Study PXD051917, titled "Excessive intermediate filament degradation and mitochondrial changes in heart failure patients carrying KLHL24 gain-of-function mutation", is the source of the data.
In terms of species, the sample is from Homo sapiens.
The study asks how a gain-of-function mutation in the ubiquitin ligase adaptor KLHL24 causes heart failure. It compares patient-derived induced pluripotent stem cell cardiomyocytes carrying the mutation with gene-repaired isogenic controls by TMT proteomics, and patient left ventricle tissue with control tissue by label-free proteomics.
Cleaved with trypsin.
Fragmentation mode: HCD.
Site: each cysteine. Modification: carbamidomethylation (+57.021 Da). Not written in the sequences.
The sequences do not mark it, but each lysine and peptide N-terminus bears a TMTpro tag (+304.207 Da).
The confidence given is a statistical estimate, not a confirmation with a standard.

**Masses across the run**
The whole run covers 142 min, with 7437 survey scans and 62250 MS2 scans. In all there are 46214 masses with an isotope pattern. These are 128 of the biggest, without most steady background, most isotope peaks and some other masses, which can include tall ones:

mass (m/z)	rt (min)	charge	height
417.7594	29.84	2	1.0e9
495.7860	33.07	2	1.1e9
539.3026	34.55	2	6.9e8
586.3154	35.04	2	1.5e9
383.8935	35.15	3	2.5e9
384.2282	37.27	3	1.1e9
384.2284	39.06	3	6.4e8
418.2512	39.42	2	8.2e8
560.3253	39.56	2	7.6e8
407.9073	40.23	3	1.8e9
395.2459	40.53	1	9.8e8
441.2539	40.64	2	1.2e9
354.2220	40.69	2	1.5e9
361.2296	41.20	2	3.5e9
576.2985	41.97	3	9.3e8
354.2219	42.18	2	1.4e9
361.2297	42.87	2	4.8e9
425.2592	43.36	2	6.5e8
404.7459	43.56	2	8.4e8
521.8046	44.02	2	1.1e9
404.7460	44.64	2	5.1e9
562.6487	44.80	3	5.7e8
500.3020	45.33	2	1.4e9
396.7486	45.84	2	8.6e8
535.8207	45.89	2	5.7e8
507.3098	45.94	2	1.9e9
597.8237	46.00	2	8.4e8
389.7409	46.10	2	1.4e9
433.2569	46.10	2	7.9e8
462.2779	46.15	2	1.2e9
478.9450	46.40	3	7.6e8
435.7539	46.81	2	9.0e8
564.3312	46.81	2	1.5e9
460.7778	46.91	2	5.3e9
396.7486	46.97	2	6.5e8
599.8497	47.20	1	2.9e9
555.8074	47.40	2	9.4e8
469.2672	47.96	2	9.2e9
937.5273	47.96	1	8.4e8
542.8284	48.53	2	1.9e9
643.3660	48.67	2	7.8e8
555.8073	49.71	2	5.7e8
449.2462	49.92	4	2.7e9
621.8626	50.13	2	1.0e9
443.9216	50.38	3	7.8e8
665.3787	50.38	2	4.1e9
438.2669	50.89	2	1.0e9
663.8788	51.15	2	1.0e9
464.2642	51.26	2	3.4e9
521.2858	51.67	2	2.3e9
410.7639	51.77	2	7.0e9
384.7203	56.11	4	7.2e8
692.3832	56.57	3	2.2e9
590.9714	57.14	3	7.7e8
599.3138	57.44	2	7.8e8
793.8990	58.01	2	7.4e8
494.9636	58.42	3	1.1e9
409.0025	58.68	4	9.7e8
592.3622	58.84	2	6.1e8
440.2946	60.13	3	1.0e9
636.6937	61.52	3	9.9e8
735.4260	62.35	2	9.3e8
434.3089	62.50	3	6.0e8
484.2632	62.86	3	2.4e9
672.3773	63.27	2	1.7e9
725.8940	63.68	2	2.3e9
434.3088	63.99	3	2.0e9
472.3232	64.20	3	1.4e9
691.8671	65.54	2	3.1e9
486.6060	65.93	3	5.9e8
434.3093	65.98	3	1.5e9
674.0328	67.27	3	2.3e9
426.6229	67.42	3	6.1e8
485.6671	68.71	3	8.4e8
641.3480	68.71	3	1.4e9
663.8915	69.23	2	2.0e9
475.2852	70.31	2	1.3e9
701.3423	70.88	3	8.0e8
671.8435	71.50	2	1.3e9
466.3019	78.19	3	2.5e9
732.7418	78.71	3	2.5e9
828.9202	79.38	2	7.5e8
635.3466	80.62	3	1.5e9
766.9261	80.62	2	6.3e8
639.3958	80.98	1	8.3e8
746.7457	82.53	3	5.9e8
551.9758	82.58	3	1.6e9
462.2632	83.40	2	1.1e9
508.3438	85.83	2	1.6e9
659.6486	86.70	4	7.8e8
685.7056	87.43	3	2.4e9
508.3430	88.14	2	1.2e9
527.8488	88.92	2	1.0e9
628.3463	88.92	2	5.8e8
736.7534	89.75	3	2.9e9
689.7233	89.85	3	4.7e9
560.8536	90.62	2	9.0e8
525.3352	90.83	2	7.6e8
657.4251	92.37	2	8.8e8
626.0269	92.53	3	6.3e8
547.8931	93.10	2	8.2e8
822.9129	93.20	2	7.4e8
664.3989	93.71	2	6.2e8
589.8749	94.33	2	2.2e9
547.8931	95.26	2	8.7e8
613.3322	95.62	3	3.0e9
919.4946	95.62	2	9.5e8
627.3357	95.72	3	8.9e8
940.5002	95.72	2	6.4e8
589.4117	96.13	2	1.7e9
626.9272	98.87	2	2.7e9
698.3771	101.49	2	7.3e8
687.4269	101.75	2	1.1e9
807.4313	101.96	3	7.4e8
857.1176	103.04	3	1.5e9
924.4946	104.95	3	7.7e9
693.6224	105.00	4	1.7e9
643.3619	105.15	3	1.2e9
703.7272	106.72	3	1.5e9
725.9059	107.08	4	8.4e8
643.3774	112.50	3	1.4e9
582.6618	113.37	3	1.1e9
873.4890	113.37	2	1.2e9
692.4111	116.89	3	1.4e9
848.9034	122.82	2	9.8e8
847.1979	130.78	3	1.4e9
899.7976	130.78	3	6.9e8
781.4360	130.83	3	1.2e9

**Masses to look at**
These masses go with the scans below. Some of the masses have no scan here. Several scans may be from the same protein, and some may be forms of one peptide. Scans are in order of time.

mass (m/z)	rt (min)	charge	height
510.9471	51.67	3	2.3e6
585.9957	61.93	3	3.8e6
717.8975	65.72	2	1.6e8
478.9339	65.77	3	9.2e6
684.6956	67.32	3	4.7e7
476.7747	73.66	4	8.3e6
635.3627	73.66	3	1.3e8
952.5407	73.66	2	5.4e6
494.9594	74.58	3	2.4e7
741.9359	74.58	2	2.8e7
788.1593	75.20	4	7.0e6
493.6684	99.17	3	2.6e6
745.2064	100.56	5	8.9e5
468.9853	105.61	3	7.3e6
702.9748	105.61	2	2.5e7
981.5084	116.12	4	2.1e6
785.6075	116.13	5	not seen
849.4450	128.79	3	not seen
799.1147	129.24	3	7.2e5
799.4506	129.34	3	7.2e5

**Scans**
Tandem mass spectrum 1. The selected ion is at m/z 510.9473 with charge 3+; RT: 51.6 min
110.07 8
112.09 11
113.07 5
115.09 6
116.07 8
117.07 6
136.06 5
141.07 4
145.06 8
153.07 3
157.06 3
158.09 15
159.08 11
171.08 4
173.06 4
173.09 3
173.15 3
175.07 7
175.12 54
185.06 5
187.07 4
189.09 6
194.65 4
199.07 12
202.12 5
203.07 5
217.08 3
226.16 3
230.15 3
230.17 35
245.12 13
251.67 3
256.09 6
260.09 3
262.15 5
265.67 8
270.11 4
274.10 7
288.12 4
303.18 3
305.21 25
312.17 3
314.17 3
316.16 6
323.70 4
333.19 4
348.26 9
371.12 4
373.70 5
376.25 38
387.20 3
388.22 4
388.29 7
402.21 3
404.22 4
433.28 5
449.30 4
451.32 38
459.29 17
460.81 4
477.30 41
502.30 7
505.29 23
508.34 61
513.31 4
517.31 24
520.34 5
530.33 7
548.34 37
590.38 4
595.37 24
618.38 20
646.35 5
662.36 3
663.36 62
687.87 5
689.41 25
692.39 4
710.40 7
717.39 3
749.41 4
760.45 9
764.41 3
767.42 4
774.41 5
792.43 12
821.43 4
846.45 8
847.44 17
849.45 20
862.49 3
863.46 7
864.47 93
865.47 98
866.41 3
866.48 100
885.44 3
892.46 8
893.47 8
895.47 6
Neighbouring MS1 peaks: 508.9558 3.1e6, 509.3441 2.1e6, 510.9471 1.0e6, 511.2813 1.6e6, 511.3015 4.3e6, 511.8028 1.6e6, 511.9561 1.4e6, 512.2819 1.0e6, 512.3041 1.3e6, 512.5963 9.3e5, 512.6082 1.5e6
Rank 1: ATADTGDSGK, very strong, 99%
Protein: Myosin-6 (MYH6, P13533)
Interpreted peaks: y1^2+ at 226.16, DTG-H2O internal at 256.09, GDS internal at 260.09, TAD-H2O internal at 270.11, DTG internal at 274.10, TAD internal at 288.12, tag ion at 305.21, a1 at 348.26, b1 at 376.25, a2 at 449.30, y1 at 451.32, b2-H2O at 459.29, b2 at 477.30, y2 at 508.34, a3 at 520.34, b3-H2O at 530.33, b3 at 548.34, y3 at 595.37, b4 at 663.36, y4-H2O at 692.39, y4 at 710.40, y5-H2O at 749.41, b5 at 764.41, y5 at 767.42, b6 at 821.43

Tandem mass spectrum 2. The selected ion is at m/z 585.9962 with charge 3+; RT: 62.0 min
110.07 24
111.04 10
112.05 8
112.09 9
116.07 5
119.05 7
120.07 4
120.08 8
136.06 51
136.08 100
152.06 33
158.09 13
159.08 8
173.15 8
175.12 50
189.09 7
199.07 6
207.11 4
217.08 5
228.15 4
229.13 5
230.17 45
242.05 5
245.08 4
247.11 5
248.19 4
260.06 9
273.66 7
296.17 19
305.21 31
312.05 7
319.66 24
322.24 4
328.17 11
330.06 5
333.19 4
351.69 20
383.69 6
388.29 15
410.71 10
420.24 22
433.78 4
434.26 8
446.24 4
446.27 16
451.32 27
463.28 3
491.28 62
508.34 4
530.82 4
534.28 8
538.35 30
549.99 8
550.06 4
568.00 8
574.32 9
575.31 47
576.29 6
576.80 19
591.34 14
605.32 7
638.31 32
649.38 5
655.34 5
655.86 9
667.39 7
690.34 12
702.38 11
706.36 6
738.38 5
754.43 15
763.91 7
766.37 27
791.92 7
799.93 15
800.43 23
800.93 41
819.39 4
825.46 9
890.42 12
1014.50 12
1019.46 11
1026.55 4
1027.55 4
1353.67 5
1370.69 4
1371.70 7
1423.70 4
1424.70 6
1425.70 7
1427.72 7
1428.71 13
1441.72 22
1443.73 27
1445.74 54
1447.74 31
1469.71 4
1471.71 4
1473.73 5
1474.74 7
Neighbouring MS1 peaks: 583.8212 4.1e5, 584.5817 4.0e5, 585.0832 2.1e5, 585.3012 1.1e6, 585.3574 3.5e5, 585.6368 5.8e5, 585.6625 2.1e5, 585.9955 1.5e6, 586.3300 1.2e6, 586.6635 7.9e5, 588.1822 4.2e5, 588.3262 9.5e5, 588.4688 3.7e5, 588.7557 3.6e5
Rank 1: KEAEDELSAR, strong, 90%
Protein: Lon protease homolog, mitochondrial (LONP1, P36776)
Interpreted peaks: R-NH3 immonium at 112.09, y1-NH3 at 158.09, y1 at 175.12, y2-NH3 at 229.13, tag ion at 305.21, y3 at 333.19, b2^2+ at 433.78, y4 at 446.27, y5 at 575.31, b5^2+ at 591.34, b6^2+ at 655.86, y6 at 690.34, y7 at 819.39, y8 at 890.42, y9 at 1019.46

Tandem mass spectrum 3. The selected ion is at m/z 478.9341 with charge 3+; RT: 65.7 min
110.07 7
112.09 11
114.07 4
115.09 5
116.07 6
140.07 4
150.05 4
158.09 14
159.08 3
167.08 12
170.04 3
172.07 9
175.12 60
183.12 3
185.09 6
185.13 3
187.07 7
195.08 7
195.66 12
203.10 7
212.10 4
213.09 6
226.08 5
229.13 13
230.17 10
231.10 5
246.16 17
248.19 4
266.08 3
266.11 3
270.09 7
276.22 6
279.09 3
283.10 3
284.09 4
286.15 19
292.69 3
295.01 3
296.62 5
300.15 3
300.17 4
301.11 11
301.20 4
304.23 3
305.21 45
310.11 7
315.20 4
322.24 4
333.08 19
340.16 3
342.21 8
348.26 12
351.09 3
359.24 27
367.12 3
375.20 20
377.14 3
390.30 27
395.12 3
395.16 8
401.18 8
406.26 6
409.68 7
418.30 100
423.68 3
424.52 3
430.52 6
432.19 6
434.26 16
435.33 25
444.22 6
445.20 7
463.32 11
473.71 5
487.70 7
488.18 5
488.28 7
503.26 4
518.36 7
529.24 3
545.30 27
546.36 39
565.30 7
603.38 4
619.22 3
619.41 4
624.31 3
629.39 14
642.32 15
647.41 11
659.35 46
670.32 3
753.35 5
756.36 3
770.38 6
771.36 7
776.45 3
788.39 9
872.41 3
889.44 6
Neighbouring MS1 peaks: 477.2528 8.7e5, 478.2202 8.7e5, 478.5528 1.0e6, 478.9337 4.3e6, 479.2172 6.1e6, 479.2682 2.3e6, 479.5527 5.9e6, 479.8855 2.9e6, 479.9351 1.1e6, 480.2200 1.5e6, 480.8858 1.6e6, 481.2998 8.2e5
Rank 1: LQTENGELAR, very strong, 99%
Protein: Myosin-6 (MYH6, P13533)
Interpreted peaks: R-NH3 immonium at 112.09, y1-NH3 at 158.09, GE-CO internal at 159.08, NG internal at 172.07, y1 at 175.12, LA internal at 185.13, GE internal at 187.07, TE-CO internal at 203.10, TE-H2O internal at 213.09, y2-NH3 at 229.13, TE internal at 231.10, y2 at 246.16, ENG-H2O internal at 283.10, GEL internal at 300.15, ENG internal at 301.11, tag ion at 305.21, y3-NH3 at 342.21, y3 at 359.24, a1 at 390.30, b1 at 418.30, y4 at 488.28, a2 at 518.36, y5 at 545.30, b2 at 546.36, a3 at 619.41, b3-H2O at 629.39, y6-NH3 at 642.32, b3 at 647.41, y6 at 659.35, y7-H2O at 770.38, y7-NH3 at 771.36, b4 at 776.45, y7 at 788.39, y8-NH3 at 872.41, y8 at 889.44

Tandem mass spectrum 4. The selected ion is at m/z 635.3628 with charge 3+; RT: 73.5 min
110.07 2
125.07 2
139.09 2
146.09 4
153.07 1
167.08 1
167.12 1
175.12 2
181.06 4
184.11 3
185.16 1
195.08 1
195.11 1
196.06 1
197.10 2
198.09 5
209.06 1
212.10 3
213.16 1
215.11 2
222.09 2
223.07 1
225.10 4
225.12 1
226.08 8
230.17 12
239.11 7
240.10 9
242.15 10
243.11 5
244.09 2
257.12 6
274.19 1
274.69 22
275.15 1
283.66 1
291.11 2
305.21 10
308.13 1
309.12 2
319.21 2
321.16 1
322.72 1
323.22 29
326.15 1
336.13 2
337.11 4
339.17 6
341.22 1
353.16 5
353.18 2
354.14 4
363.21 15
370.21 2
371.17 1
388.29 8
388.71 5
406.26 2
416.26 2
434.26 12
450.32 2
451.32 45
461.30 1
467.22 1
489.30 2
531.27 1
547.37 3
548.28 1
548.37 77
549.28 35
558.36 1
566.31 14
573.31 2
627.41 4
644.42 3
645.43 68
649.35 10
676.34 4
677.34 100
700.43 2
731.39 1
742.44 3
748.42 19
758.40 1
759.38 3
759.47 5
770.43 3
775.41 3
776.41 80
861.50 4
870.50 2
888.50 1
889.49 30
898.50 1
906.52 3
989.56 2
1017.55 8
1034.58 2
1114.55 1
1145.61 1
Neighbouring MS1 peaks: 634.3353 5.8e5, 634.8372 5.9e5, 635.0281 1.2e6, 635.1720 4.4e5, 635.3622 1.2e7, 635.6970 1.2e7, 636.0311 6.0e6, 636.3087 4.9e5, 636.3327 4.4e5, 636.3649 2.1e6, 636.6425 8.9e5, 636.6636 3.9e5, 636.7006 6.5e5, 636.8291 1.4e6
Rank 1: EDQVLQQNPPK, very strong, 99%
Protein: Myosin-6 (MYH6, P13533)
Interpreted peaks: PP-CO internal at 167.12, NP-CO internal at 184.11, VL-CO internal at 185.16, PP internal at 195.11, NP internal at 212.10, VL internal at 213.16, QN-CO internal at 215.11, LQ internal at 242.15, QN internal at 243.11, DQ internal at 244.09, QQ internal at 257.12, y2^2+ at 274.69, tag ion at 305.21, y3^2+ at 323.22, QVL internal at 341.22, LQQ internal at 370.21, QQN internal at 371.17, a1 at 406.26, b1 at 434.26, y1 at 451.32, b2-H2O at 531.27, y2 at 548.37, b2 at 549.28, y3-H2O at 627.41, y3 at 645.43, a3 at 649.35, b3 at 677.34, y4-NH3 at 742.44, a4 at 748.42, b4-H2O at 758.40, b4-NH3 at 759.38, y4 at 759.47, b4 at 776.41, a5 at 861.50, y5-NH3 at 870.50, b5 at 889.49, a6 at 989.56, b6 at 1017.55, b7 at 1145.61

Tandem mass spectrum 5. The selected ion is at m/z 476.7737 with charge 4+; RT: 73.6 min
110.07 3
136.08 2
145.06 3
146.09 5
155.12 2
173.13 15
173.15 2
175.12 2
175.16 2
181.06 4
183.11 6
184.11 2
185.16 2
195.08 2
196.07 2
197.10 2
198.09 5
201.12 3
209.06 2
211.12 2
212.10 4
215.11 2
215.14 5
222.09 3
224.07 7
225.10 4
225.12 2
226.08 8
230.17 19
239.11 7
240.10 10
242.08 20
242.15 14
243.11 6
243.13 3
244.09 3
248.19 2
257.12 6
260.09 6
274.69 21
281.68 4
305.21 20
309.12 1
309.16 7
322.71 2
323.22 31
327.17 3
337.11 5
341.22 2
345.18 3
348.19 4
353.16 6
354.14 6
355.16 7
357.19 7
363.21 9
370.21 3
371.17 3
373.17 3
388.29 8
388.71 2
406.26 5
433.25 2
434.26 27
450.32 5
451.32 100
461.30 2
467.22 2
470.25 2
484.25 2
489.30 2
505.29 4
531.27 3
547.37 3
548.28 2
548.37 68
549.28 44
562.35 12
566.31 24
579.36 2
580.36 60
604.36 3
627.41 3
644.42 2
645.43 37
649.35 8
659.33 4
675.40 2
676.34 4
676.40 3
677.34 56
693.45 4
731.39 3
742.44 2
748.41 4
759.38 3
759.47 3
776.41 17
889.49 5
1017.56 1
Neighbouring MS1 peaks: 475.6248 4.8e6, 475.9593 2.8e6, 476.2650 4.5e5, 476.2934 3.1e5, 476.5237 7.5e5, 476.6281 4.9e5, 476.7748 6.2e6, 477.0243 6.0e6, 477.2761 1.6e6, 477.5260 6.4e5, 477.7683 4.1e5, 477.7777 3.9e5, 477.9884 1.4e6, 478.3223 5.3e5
The same neutral mass as scan 4, in a different charge state and at about the same time. The peaks in common include that scan's b5, b6, y1, y2, y2^2+, y3, y3^2+ and y4.
Rank 1: EDQVLQQNPPK, very strong, 99%
Protein: Myosin-6 (MYH6, P13533)
Interpreted peaks: NP-CO internal at 184.11, NP internal at 212.10, QN-CO internal at 215.11, LQ internal at 242.15, QN internal at 243.11, DQ internal at 244.09, QQ internal at 257.12, y2^2+ at 274.69, tag ion at 305.21, NPP internal at 309.16, y3^2+ at 323.22, QVL internal at 341.22, LQQ internal at 370.21, QQN internal at 371.17, a1 at 406.26, b1 at 434.26, y1 at 451.32, LQQN internal at 484.25, b2-H2O at 531.27, y2 at 548.37, b2 at 549.28, y3-H2O at 627.41, y3 at 645.43, a3 at 649.35, b3-H2O at 659.33, b3 at 677.34, y4-NH3 at 742.44, a4 at 748.41, b4-NH3 at 759.38, y4 at 759.47, b4 at 776.41, b5 at 889.49, b6 at 1017.56

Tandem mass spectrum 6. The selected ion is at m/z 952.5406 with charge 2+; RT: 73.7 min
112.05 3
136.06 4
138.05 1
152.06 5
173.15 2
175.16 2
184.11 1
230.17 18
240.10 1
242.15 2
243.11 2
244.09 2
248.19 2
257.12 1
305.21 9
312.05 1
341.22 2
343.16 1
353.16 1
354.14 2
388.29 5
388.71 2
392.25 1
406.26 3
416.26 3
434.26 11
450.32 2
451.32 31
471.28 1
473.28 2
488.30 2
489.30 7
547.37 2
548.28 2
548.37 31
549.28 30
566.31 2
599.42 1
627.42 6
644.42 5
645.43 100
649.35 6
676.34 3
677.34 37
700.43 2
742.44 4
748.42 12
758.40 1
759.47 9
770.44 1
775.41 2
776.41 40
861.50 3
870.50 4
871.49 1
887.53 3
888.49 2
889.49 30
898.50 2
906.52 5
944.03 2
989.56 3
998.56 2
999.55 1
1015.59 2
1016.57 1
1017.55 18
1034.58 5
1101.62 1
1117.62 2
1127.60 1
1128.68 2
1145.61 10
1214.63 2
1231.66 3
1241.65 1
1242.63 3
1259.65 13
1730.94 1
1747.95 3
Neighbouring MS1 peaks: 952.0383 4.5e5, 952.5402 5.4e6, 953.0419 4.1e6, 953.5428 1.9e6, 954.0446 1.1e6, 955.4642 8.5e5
Same neutral mass as scan 4, at another charge and at about the same time. Shared peaks include that scan's b4, b5, b6, b7, y1, y2, y3 and y4.
Rank 1: EDQVLQQNPPK, very strong, 99%
Protein: Myosin-6 (MYH6, P13533)
Interpreted peaks: LQ internal at 242.15, QN internal at 243.11, DQ internal at 244.09, QQ internal at 257.12, tag ion at 305.21, QVL internal at 341.22, DQV internal at 343.16, a1 at 406.26, b1 at 434.26, y1 at 451.32, y2 at 548.37, b2 at 549.28, y3-H2O at 627.42, y3 at 645.43, a3 at 649.35, b3 at 677.34, y4-NH3 at 742.44, a4 at 748.42, b4-H2O at 758.40, y4 at 759.47, b4 at 776.41, a5 at 861.50, y5-NH3 at 870.50, b5-H2O at 871.49, y5 at 887.53, b5 at 889.49, precursor-NH3^2+ at 944.03, a6 at 989.56, y6-NH3 at 998.56, b6-H2O at 999.55, y6 at 1015.59, b6 at 1017.55, a7 at 1117.62, b7-H2O at 1127.60, y7 at 1128.68, b7 at 1145.61, a8 at 1231.66, b8-H2O at 1241.65, b8-NH3 at 1242.63, b8 at 1259.65

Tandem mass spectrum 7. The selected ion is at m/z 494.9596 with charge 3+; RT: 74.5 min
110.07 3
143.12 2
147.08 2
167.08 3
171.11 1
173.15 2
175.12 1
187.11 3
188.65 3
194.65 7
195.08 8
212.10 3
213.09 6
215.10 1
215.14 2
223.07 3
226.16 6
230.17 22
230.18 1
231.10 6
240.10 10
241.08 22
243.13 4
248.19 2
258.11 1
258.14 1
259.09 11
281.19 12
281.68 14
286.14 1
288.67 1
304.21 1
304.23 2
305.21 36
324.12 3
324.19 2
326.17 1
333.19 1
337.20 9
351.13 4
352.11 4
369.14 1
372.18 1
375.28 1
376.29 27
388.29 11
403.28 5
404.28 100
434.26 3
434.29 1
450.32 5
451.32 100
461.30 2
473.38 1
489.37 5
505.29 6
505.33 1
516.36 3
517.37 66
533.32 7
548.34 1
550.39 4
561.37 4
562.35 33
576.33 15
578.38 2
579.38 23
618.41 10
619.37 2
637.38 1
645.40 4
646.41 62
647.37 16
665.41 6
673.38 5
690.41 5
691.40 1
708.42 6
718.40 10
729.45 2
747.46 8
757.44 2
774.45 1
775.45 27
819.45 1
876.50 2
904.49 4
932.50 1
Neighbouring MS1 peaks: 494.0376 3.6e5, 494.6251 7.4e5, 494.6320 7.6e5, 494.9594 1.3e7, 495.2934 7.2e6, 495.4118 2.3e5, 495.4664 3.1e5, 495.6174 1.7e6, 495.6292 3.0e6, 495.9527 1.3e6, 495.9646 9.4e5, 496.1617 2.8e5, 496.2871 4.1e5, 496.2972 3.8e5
Rank 1: VLEEEQK, very strong, 98%
Protein: Ubiquinone biosynthesis protein COQ9, mitochondrial (COQ9, O75208)
Interpreted peaks: LE-CO internal at 215.14, y1^2+ at 226.16, EE-CO internal at 231.10, EQ-H2O internal at 240.10, EE-H2O internal at 241.08, LE internal at 243.13, EQ internal at 258.11, EE internal at 259.09, y2-NH3^2+ at 281.68, tag ion at 305.21, LEE internal at 372.18, a1 at 376.29, b1 at 404.28, y1-NH3 at 434.29, y1 at 451.32, a2 at 489.37, b2 at 517.37, y2-H2O at 561.37, y2-NH3 at 562.35, y2 at 579.38, a3 at 618.41, b3 at 646.41, y3-H2O at 690.41, y3 at 708.42, a4 at 747.46, b4-H2O at 757.44, b4 at 775.45, y4-H2O at 819.45, a5 at 876.50, b5 at 904.49

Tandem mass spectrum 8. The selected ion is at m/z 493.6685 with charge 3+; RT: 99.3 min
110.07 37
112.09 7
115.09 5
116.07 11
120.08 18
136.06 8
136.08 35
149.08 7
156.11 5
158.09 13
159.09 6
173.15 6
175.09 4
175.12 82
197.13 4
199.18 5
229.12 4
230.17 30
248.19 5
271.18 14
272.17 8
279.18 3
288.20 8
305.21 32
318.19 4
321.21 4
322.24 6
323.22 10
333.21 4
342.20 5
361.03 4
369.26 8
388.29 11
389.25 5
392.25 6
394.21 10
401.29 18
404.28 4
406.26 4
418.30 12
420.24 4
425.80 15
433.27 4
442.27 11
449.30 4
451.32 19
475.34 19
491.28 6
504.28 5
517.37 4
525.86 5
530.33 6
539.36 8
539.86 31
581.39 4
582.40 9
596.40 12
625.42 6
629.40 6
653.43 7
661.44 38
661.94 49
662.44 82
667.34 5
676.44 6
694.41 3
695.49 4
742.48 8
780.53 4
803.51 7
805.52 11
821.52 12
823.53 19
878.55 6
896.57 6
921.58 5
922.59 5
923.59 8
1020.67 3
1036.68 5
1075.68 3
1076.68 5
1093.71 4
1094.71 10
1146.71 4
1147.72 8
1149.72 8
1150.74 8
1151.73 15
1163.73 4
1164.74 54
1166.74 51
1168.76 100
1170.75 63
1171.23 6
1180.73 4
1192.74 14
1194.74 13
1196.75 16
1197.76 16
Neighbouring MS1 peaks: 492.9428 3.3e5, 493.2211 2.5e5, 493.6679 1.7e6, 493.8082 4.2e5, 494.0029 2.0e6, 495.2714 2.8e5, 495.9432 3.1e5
Rank 1: KLVELLR, strong, 90% / KLVEILR, very weak, 5%
The sequence fits with Ile and with Leu.
Protein: Lon protease homolog, mitochondrial (LONP1, P36776) (or a close relative)
Interpreted peaks for the leading candidate: R-NH3 immonium at 112.09, y1-NH3 at 158.09, y1 at 175.12, y2-NH3 at 271.18, y2 at 288.20, tag ion at 305.21, b1^2+ at 369.26, y3 at 401.29, b2^2+ at 425.80, b3^2+ at 475.34, y4 at 530.33, b4^2+ at 539.86, b5^2+ at 596.40, y5 at 629.40, y6 at 742.48

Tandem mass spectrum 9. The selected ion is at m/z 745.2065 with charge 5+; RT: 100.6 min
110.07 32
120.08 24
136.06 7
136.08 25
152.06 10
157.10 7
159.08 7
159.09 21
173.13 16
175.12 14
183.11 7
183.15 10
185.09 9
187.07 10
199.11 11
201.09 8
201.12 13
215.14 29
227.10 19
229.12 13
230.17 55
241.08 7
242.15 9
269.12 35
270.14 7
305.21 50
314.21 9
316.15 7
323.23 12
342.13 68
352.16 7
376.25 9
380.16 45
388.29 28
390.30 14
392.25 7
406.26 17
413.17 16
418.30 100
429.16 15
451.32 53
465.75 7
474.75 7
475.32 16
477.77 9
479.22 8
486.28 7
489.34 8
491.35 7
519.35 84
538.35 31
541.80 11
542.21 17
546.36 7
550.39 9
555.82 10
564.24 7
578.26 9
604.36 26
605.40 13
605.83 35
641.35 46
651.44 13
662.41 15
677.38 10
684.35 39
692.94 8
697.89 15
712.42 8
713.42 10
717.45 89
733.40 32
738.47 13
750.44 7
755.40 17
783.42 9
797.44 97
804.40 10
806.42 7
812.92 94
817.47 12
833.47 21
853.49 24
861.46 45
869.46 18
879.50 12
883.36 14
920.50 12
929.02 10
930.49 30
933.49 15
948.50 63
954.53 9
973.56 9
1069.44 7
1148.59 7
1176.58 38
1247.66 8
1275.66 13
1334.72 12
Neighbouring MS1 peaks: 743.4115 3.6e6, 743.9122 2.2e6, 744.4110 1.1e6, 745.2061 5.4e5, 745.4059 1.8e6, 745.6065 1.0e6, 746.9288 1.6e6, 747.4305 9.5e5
Rank 1: ALQEAHQQALDDLQVEEDKVN[Deamidated]SLSK, very strong, 99%
Protein: Myosin-6 (MYH6, P13533)
Interpreted peaks: H immonium at 110.07, tag ion at 305.21, N[Deamidated]SL internal at 316.15, b1 at 376.25, y1 at 451.32, b6^2+ at 477.77, b2 at 489.34, y2 at 538.35, b7^2+ at 541.80, b8^2+ at 605.83, b9^2+ at 641.35, y3 at 651.44, EDK internal at 677.38, y7^2+ at 692.94, b10^2+ at 697.89, y4 at 738.47, b11^2+ at 755.40, b12-NH3^2+ at 804.40, EEDK internal at 806.42, b12^2+ at 812.92, b5 at 817.47, y5 at 853.49, b13^2+ at 869.46, y10^2+ at 879.50, y11^2+ at 929.02, b14^2+ at 933.49, b6 at 954.53

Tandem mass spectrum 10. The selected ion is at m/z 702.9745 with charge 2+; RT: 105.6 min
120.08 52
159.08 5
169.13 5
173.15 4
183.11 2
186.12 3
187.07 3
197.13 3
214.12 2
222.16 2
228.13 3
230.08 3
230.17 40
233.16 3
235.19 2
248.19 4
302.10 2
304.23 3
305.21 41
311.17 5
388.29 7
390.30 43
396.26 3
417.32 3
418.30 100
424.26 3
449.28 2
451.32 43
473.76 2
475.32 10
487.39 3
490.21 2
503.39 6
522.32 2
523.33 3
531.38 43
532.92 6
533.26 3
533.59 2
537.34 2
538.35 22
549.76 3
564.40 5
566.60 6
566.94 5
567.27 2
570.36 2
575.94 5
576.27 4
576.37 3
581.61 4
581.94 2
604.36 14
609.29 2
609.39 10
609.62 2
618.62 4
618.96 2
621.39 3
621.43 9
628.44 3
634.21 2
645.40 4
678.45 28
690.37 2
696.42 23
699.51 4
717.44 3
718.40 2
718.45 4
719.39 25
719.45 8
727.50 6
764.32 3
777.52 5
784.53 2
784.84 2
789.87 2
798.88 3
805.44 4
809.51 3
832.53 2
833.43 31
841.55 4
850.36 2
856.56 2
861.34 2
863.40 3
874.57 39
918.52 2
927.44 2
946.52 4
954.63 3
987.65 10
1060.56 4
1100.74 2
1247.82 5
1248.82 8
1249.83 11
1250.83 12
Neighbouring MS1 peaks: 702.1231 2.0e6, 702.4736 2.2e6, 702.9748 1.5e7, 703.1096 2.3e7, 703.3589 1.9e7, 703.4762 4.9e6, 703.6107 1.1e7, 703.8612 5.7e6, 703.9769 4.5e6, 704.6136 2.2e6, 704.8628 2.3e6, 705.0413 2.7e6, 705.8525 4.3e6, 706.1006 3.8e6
Rank 1: ILPVGGIK, very strong, 99%
Protein: Lon protease homolog, mitochondrial (LONP1, P36776)
Interpreted peaks: VGG internal at 214.12, GGI internal at 228.13, tag ion at 305.21, PVGG internal at 311.17, a1 at 390.30, b1 at 418.30, PVGGI internal at 424.26, y1 at 451.32, a2 at 503.39, b2 at 531.38, y2 at 564.40, y3 at 621.43, b3 at 628.44, y4 at 678.45, a4 at 699.51, b4 at 727.50, y5 at 777.52, b5 at 784.53, b6 at 841.55, y6 at 874.57, b7 at 954.63, y7 at 987.65

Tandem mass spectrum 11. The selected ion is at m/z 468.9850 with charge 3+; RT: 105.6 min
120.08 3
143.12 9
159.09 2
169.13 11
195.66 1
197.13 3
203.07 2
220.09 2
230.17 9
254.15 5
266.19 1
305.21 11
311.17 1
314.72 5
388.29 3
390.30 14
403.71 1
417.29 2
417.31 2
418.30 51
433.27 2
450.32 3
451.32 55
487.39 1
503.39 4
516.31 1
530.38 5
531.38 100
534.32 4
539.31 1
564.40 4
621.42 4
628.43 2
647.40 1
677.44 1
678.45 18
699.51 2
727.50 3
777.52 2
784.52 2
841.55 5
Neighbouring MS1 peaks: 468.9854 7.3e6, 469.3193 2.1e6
The same neutral mass as scan 10, in a different charge state and at about the same time. The peaks in common include scan 10's b4, b5, b6, y1, y2, y3, y4 and y5.
Rank 1: ILPVGGIK, very strong, 99%
Protein: Lon protease homolog, mitochondrial (LONP1, P36776)
Interpreted peaks: PV-CO internal at 169.13, PV internal at 197.13, PVG internal at 254.15, tag ion at 305.21, PVGG internal at 311.17, a1 at 390.30, b1 at 418.30, y1 at 451.32, a2 at 503.39, b2 at 531.38, y2 at 564.40, y3 at 621.42, b3 at 628.43, y4 at 678.45, a4 at 699.51, b4 at 727.50, y5 at 777.52, b5 at 784.52, b6 at 841.55

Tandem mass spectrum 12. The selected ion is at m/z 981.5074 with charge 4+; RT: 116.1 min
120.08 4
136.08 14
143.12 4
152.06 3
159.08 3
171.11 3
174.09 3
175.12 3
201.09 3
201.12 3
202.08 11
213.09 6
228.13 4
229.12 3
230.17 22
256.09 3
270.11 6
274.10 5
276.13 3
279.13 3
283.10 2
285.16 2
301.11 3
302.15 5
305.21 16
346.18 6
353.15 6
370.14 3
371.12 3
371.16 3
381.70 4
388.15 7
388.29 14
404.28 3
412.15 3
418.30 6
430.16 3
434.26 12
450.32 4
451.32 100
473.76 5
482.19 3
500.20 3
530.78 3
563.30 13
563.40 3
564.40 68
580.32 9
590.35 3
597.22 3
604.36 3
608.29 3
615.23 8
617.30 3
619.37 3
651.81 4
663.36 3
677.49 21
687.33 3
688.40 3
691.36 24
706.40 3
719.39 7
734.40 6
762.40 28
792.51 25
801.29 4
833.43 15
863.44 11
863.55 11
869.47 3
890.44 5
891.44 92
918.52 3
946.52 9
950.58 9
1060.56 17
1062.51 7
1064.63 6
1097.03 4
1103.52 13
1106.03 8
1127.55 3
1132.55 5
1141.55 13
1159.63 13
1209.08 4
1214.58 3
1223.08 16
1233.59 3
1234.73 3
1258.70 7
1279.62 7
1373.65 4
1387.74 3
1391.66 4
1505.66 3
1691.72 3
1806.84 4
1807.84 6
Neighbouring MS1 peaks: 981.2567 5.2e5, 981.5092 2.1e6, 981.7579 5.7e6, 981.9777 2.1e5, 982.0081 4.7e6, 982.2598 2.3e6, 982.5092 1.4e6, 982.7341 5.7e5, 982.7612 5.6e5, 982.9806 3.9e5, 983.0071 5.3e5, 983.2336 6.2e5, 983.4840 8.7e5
Rank 1: EEQAEPDGTEDADKSAYLMGLNSADLLK, very strong, 99%
Protein: Myosin-6 (MYH6, P13533)
Interpreted peaks: Y immonium at 136.08, GL-CO internal at 143.12, GT internal at 159.08, GL internal at 171.11, NS-CO internal at 174.09, AE internal at 201.09, DL-CO internal at 201.12, NS internal at 202.08, PD internal at 213.09, LN internal at 228.13, DL internal at 229.12, DGT-H2O internal at 256.09, PDG internal at 270.11, DGT internal at 274.10, GLN internal at 285.16, LMG internal at 302.15, tag ion at 305.21, PDGT internal at 371.16, NSAD internal at 388.15, b1 at 434.26, y1 at 451.32, PDGTE internal at 500.20, b2 at 563.30, y2 at 564.40, PDGTED internal at 615.23, ADK internal at 619.37, a3 at 663.36, y3 at 677.49, b3 at 691.36, ADKS internal at 706.40, a4 at 734.40, b4 at 762.40, y4 at 792.51, a5 at 863.44, y5 at 863.55, b5 at 891.44, y6 at 950.58, b14^2+ at 1062.51, y7 at 1064.63, b15-H2O^2+ at 1097.03, b7 at 1103.52, b15^2+ at 1106.03, b16-H2O^2+ at 1132.55, b16^2+ at 1141.55, b17-NH3^2+ at 1214.58, b17^2+ at 1223.08, y9 at 1234.73, b18^2+ at 1279.62, b20^2+ at 1373.65, b11 at 1505.66, b13 at 1691.72

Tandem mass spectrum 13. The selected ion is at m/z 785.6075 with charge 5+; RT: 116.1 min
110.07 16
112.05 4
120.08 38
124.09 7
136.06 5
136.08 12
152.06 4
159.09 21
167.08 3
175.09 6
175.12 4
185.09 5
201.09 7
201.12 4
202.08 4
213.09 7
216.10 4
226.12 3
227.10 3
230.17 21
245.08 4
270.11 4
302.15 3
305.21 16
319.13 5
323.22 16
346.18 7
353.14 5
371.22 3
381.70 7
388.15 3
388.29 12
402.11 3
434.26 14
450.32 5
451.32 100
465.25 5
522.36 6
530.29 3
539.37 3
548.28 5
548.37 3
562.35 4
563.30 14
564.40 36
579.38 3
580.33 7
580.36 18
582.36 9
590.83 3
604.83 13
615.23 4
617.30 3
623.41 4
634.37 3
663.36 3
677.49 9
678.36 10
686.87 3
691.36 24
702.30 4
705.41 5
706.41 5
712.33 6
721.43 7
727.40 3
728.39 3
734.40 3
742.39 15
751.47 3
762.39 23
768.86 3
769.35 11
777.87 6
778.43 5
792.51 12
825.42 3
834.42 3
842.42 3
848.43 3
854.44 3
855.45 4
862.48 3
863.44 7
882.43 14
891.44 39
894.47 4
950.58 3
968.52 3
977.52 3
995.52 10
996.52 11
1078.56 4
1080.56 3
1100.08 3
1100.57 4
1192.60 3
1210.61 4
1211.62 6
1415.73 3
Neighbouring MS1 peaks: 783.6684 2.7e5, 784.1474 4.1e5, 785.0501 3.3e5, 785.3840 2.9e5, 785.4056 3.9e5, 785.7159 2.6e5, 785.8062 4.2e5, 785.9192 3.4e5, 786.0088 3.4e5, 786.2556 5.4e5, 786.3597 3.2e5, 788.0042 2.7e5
Rank 1: EEQAEPDGTEDADKSAYLMGLNSADLLK isolated at M+1, strong, 90%
Protein: Myosin-6 (MYH6, P13533)
Interpreted peaks: Y immonium at 136.08, PDG internal at 270.11, LMG internal at 302.15, tag ion at 305.21, NSAD internal at 388.15, b1 at 434.26, y1 at 451.32, b2 at 563.30, y2 at 564.40, PDGTED internal at 615.23, a3 at 663.36, y3 at 677.49, b3 at 691.36, a4 at 734.40, b4 at 762.39, y4 at 792.51, a5 at 863.44, b5 at 891.44, y6 at 950.58

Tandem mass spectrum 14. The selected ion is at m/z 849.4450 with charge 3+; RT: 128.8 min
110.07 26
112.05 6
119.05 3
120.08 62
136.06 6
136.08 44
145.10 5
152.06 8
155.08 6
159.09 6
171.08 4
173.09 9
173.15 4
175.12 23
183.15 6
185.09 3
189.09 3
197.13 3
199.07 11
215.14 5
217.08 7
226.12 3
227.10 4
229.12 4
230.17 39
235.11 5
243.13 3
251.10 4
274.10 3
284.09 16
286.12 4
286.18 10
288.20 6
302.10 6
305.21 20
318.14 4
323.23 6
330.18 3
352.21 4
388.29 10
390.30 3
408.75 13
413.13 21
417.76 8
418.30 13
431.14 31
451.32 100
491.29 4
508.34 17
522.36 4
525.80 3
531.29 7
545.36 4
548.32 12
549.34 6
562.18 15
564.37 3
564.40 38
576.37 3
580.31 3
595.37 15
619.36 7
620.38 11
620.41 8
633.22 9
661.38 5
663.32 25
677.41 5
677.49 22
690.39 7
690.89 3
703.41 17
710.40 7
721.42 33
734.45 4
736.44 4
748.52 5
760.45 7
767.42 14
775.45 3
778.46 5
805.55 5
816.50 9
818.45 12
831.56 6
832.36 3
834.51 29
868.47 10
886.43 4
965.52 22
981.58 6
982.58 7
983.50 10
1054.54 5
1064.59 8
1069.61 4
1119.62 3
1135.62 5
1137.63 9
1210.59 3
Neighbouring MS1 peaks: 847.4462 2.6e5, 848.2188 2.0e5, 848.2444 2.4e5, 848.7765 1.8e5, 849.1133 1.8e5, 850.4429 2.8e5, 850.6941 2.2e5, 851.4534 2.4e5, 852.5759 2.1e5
Rank 1: LMATLFSSYATADTGDSGK isolated at M+2, very strong, 99%
Protein: Myosin-6 (MYH6, P13533)
Interpreted peaks: F immonium at 120.08, Y immonium at 136.08, DTG internal at 274.10, ATL internal at 286.18, tag ion at 305.21, a1 at 390.30, b1 at 418.30, y1 at 451.32, y2 at 508.34, b2 at 549.34, y3 at 595.37, b3 at 620.38, b4-H2O at 703.41, y4 at 710.40, b4 at 721.42, y5 at 767.42, b5-H2O at 816.50, b5 at 834.51, y6 at 868.47, b6 at 981.58, b6 M+1 at 982.58, y7 at 983.50, y8 at 1054.54, b8-H2O at 1137.63

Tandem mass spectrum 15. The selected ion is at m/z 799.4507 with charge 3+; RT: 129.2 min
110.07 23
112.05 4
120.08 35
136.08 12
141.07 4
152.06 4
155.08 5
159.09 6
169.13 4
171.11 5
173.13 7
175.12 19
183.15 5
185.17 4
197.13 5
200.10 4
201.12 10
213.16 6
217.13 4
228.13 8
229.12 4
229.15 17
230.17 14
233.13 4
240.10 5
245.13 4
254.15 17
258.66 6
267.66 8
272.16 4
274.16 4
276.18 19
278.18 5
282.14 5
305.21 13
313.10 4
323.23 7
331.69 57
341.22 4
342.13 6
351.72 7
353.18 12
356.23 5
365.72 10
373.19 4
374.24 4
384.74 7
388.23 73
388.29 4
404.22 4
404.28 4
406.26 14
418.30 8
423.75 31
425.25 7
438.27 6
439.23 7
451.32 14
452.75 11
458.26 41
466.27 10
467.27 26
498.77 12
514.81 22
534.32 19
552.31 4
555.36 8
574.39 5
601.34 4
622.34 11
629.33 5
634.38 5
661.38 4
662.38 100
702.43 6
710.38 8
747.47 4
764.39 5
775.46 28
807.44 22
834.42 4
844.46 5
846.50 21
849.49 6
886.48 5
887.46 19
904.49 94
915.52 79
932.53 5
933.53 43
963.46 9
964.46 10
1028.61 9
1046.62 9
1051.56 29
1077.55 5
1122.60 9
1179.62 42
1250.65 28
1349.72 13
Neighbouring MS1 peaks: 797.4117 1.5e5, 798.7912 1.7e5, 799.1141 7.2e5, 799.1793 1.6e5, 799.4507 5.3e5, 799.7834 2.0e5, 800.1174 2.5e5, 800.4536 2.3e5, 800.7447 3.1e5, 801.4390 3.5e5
Rank 1: TQQLASIVAGAFPPSAIYTR isolated at M+1, very strong, 99%
Protein: 12S rRNA N(4)-cytidine methyltransferase METTL15 (METTL15, A6NJ78)
Interpreted peaks: F immonium at 120.08, Y immonium at 136.08, VA internal at 171.11, SI-CO internal at 173.13, y1 at 175.12, IV-CO internal at 185.17, AGA internal at 200.10, SI internal at 201.12, IV internal at 213.16, FP-CO internal at 217.13, VAG internal at 228.13, FP internal at 245.13, LAS-H2O internal at 254.15, LAS internal at 272.16, PPS internal at 282.14, tag ion at 305.21, IVAG internal at 341.22, PPSA internal at 353.18, GAFP internal at 373.19, y7^2+ at 404.22, b1 at 406.26, y3 at 439.23, y8^2+ at 452.75, PPSAI internal at 466.27, b2 at 534.32, y4 at 552.31, PPSAIY internal at 629.33, a3 at 634.38, b3 at 662.38, y6 at 710.38, a4 at 747.47, b4 at 775.46, y7 at 807.44, b5 at 846.50, y8-H2O at 886.48, y8-NH3 at 887.46, y8 at 904.49, b6-H2O at 915.52, b6 at 933.53, b7-H2O at 1028.61, b7 at 1046.62, y9 at 1051.56, y10 at 1122.60, y11 at 1179.62, y12 at 1250.65, y13 at 1349.72

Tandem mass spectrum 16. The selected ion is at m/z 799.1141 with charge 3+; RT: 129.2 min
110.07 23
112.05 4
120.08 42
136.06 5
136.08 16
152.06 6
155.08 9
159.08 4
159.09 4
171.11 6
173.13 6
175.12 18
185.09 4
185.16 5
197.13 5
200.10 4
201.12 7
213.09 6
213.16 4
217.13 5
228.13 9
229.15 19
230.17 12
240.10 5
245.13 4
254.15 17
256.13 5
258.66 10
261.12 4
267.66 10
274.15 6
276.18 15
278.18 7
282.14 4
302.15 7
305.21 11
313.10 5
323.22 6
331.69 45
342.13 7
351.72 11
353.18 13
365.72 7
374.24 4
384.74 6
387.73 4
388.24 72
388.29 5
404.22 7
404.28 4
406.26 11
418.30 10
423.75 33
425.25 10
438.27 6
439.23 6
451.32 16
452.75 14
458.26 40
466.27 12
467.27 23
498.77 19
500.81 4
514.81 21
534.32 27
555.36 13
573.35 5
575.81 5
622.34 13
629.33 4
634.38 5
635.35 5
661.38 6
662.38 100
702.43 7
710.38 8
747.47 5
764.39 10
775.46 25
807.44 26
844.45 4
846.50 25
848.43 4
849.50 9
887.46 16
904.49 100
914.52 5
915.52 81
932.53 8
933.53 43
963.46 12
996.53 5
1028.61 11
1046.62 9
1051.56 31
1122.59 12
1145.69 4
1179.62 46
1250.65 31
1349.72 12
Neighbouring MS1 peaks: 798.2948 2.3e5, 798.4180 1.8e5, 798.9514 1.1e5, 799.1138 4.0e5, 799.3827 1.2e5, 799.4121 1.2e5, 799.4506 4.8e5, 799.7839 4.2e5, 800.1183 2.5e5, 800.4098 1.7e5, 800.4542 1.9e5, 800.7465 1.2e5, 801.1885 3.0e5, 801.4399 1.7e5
Rank 1: TQQLASIVAGAFPPSAIYTR, very strong, 99%
Protein: 12S rRNA N(4)-cytidine methyltransferase METTL15 (METTL15, A6NJ78)
Interpreted peaks: F immonium at 120.08, Y immonium at 136.08, AS internal at 159.08, VA internal at 171.11, SI-CO internal at 173.13, y1 at 175.12, PS internal at 185.09, IV-CO internal at 185.16, AGA internal at 200.10, SI internal at 201.12, IV internal at 213.16, FP-CO internal at 217.13, VAG internal at 228.13, FP internal at 245.13, PSA internal at 256.13, PPS internal at 282.14, tag ion at 305.21, PPSA internal at 353.18, y7^2+ at 404.22, b1 at 406.26, y3 at 439.23, y8^2+ at 452.75, PPSAI internal at 466.27, b2 at 534.32, PPSAIY internal at 629.33, a3 at 634.38, b3 at 662.38, y6 at 710.38, a4 at 747.47, b4 at 775.46, y7 at 807.44, b5 at 846.50, y8-NH3 at 887.46, y8 at 904.49, b6-H2O at 915.52, b6 at 933.53, b7-H2O at 1028.61, b7 at 1046.62, y9 at 1051.56, y10 at 1122.59, b8 at 1145.69, y11 at 1179.62, y12 at 1250.65, y13 at 1349.72

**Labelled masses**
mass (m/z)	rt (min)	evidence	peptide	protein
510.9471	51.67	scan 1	ATADTGDSGK	MYH6
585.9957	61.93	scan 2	KEAEDELSAR	LONP1
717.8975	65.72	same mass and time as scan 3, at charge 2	LQTENGELAR	MYH6
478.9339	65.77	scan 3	LQTENGELAR	MYH6
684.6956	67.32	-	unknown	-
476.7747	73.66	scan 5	EDQVLQQNPPK	MYH6
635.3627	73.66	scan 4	EDQVLQQNPPK	MYH6
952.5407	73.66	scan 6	EDQVLQQNPPK	MYH6
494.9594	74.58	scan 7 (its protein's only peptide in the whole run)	VLEEEQK	COQ9 (rests on one peptide)
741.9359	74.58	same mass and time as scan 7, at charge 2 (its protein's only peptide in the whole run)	VLEEEQK	COQ9 (rests on one peptide)
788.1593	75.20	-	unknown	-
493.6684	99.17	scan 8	KLVELLR	LONP1 (or a close relative)
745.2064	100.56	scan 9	ALQEAHQQALDDLQVEEDKVN[Deamidated]SLSK	MYH6
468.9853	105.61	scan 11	ILPVGGIK	LONP1
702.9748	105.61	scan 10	ILPVGGIK	LONP1
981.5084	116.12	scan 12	EEQAEPDGTEDADKSAYLMGLNSADLLK	MYH6
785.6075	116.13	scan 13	EEQAEPDGTEDADKSAYLMGLNSADLLK isolated at M+1	MYH6
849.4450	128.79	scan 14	LMATLFSSYATADTGDSGK isolated at M+2	MYH6
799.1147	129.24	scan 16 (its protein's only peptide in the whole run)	TQQLASIVAGAFPPSAIYTR	METTL15 (rests on one peptide)
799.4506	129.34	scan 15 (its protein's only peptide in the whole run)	TQQLASIVAGAFPPSAIYTR isolated at M+1	METTL15 (rests on one peptide)

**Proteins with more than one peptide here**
- Scans 1, 3, 4, 5, 6, 9, 12, 13 and 14: 6 peptides of Myosin-6 (MYH6, P13533). These scans cover residues 73-83, 371-398, 617-635, 1000-1024 and 1282-1291 of its 1939 residues.
- Scans 2, 8, 10 and 11: 3 peptides of Lon protease homolog, mitochondrial (LONP1, P36776). These scans cover residues 148-154, 244-253 and 889-896 of its 959 residues. 1 of the peptides could also come from a close relative.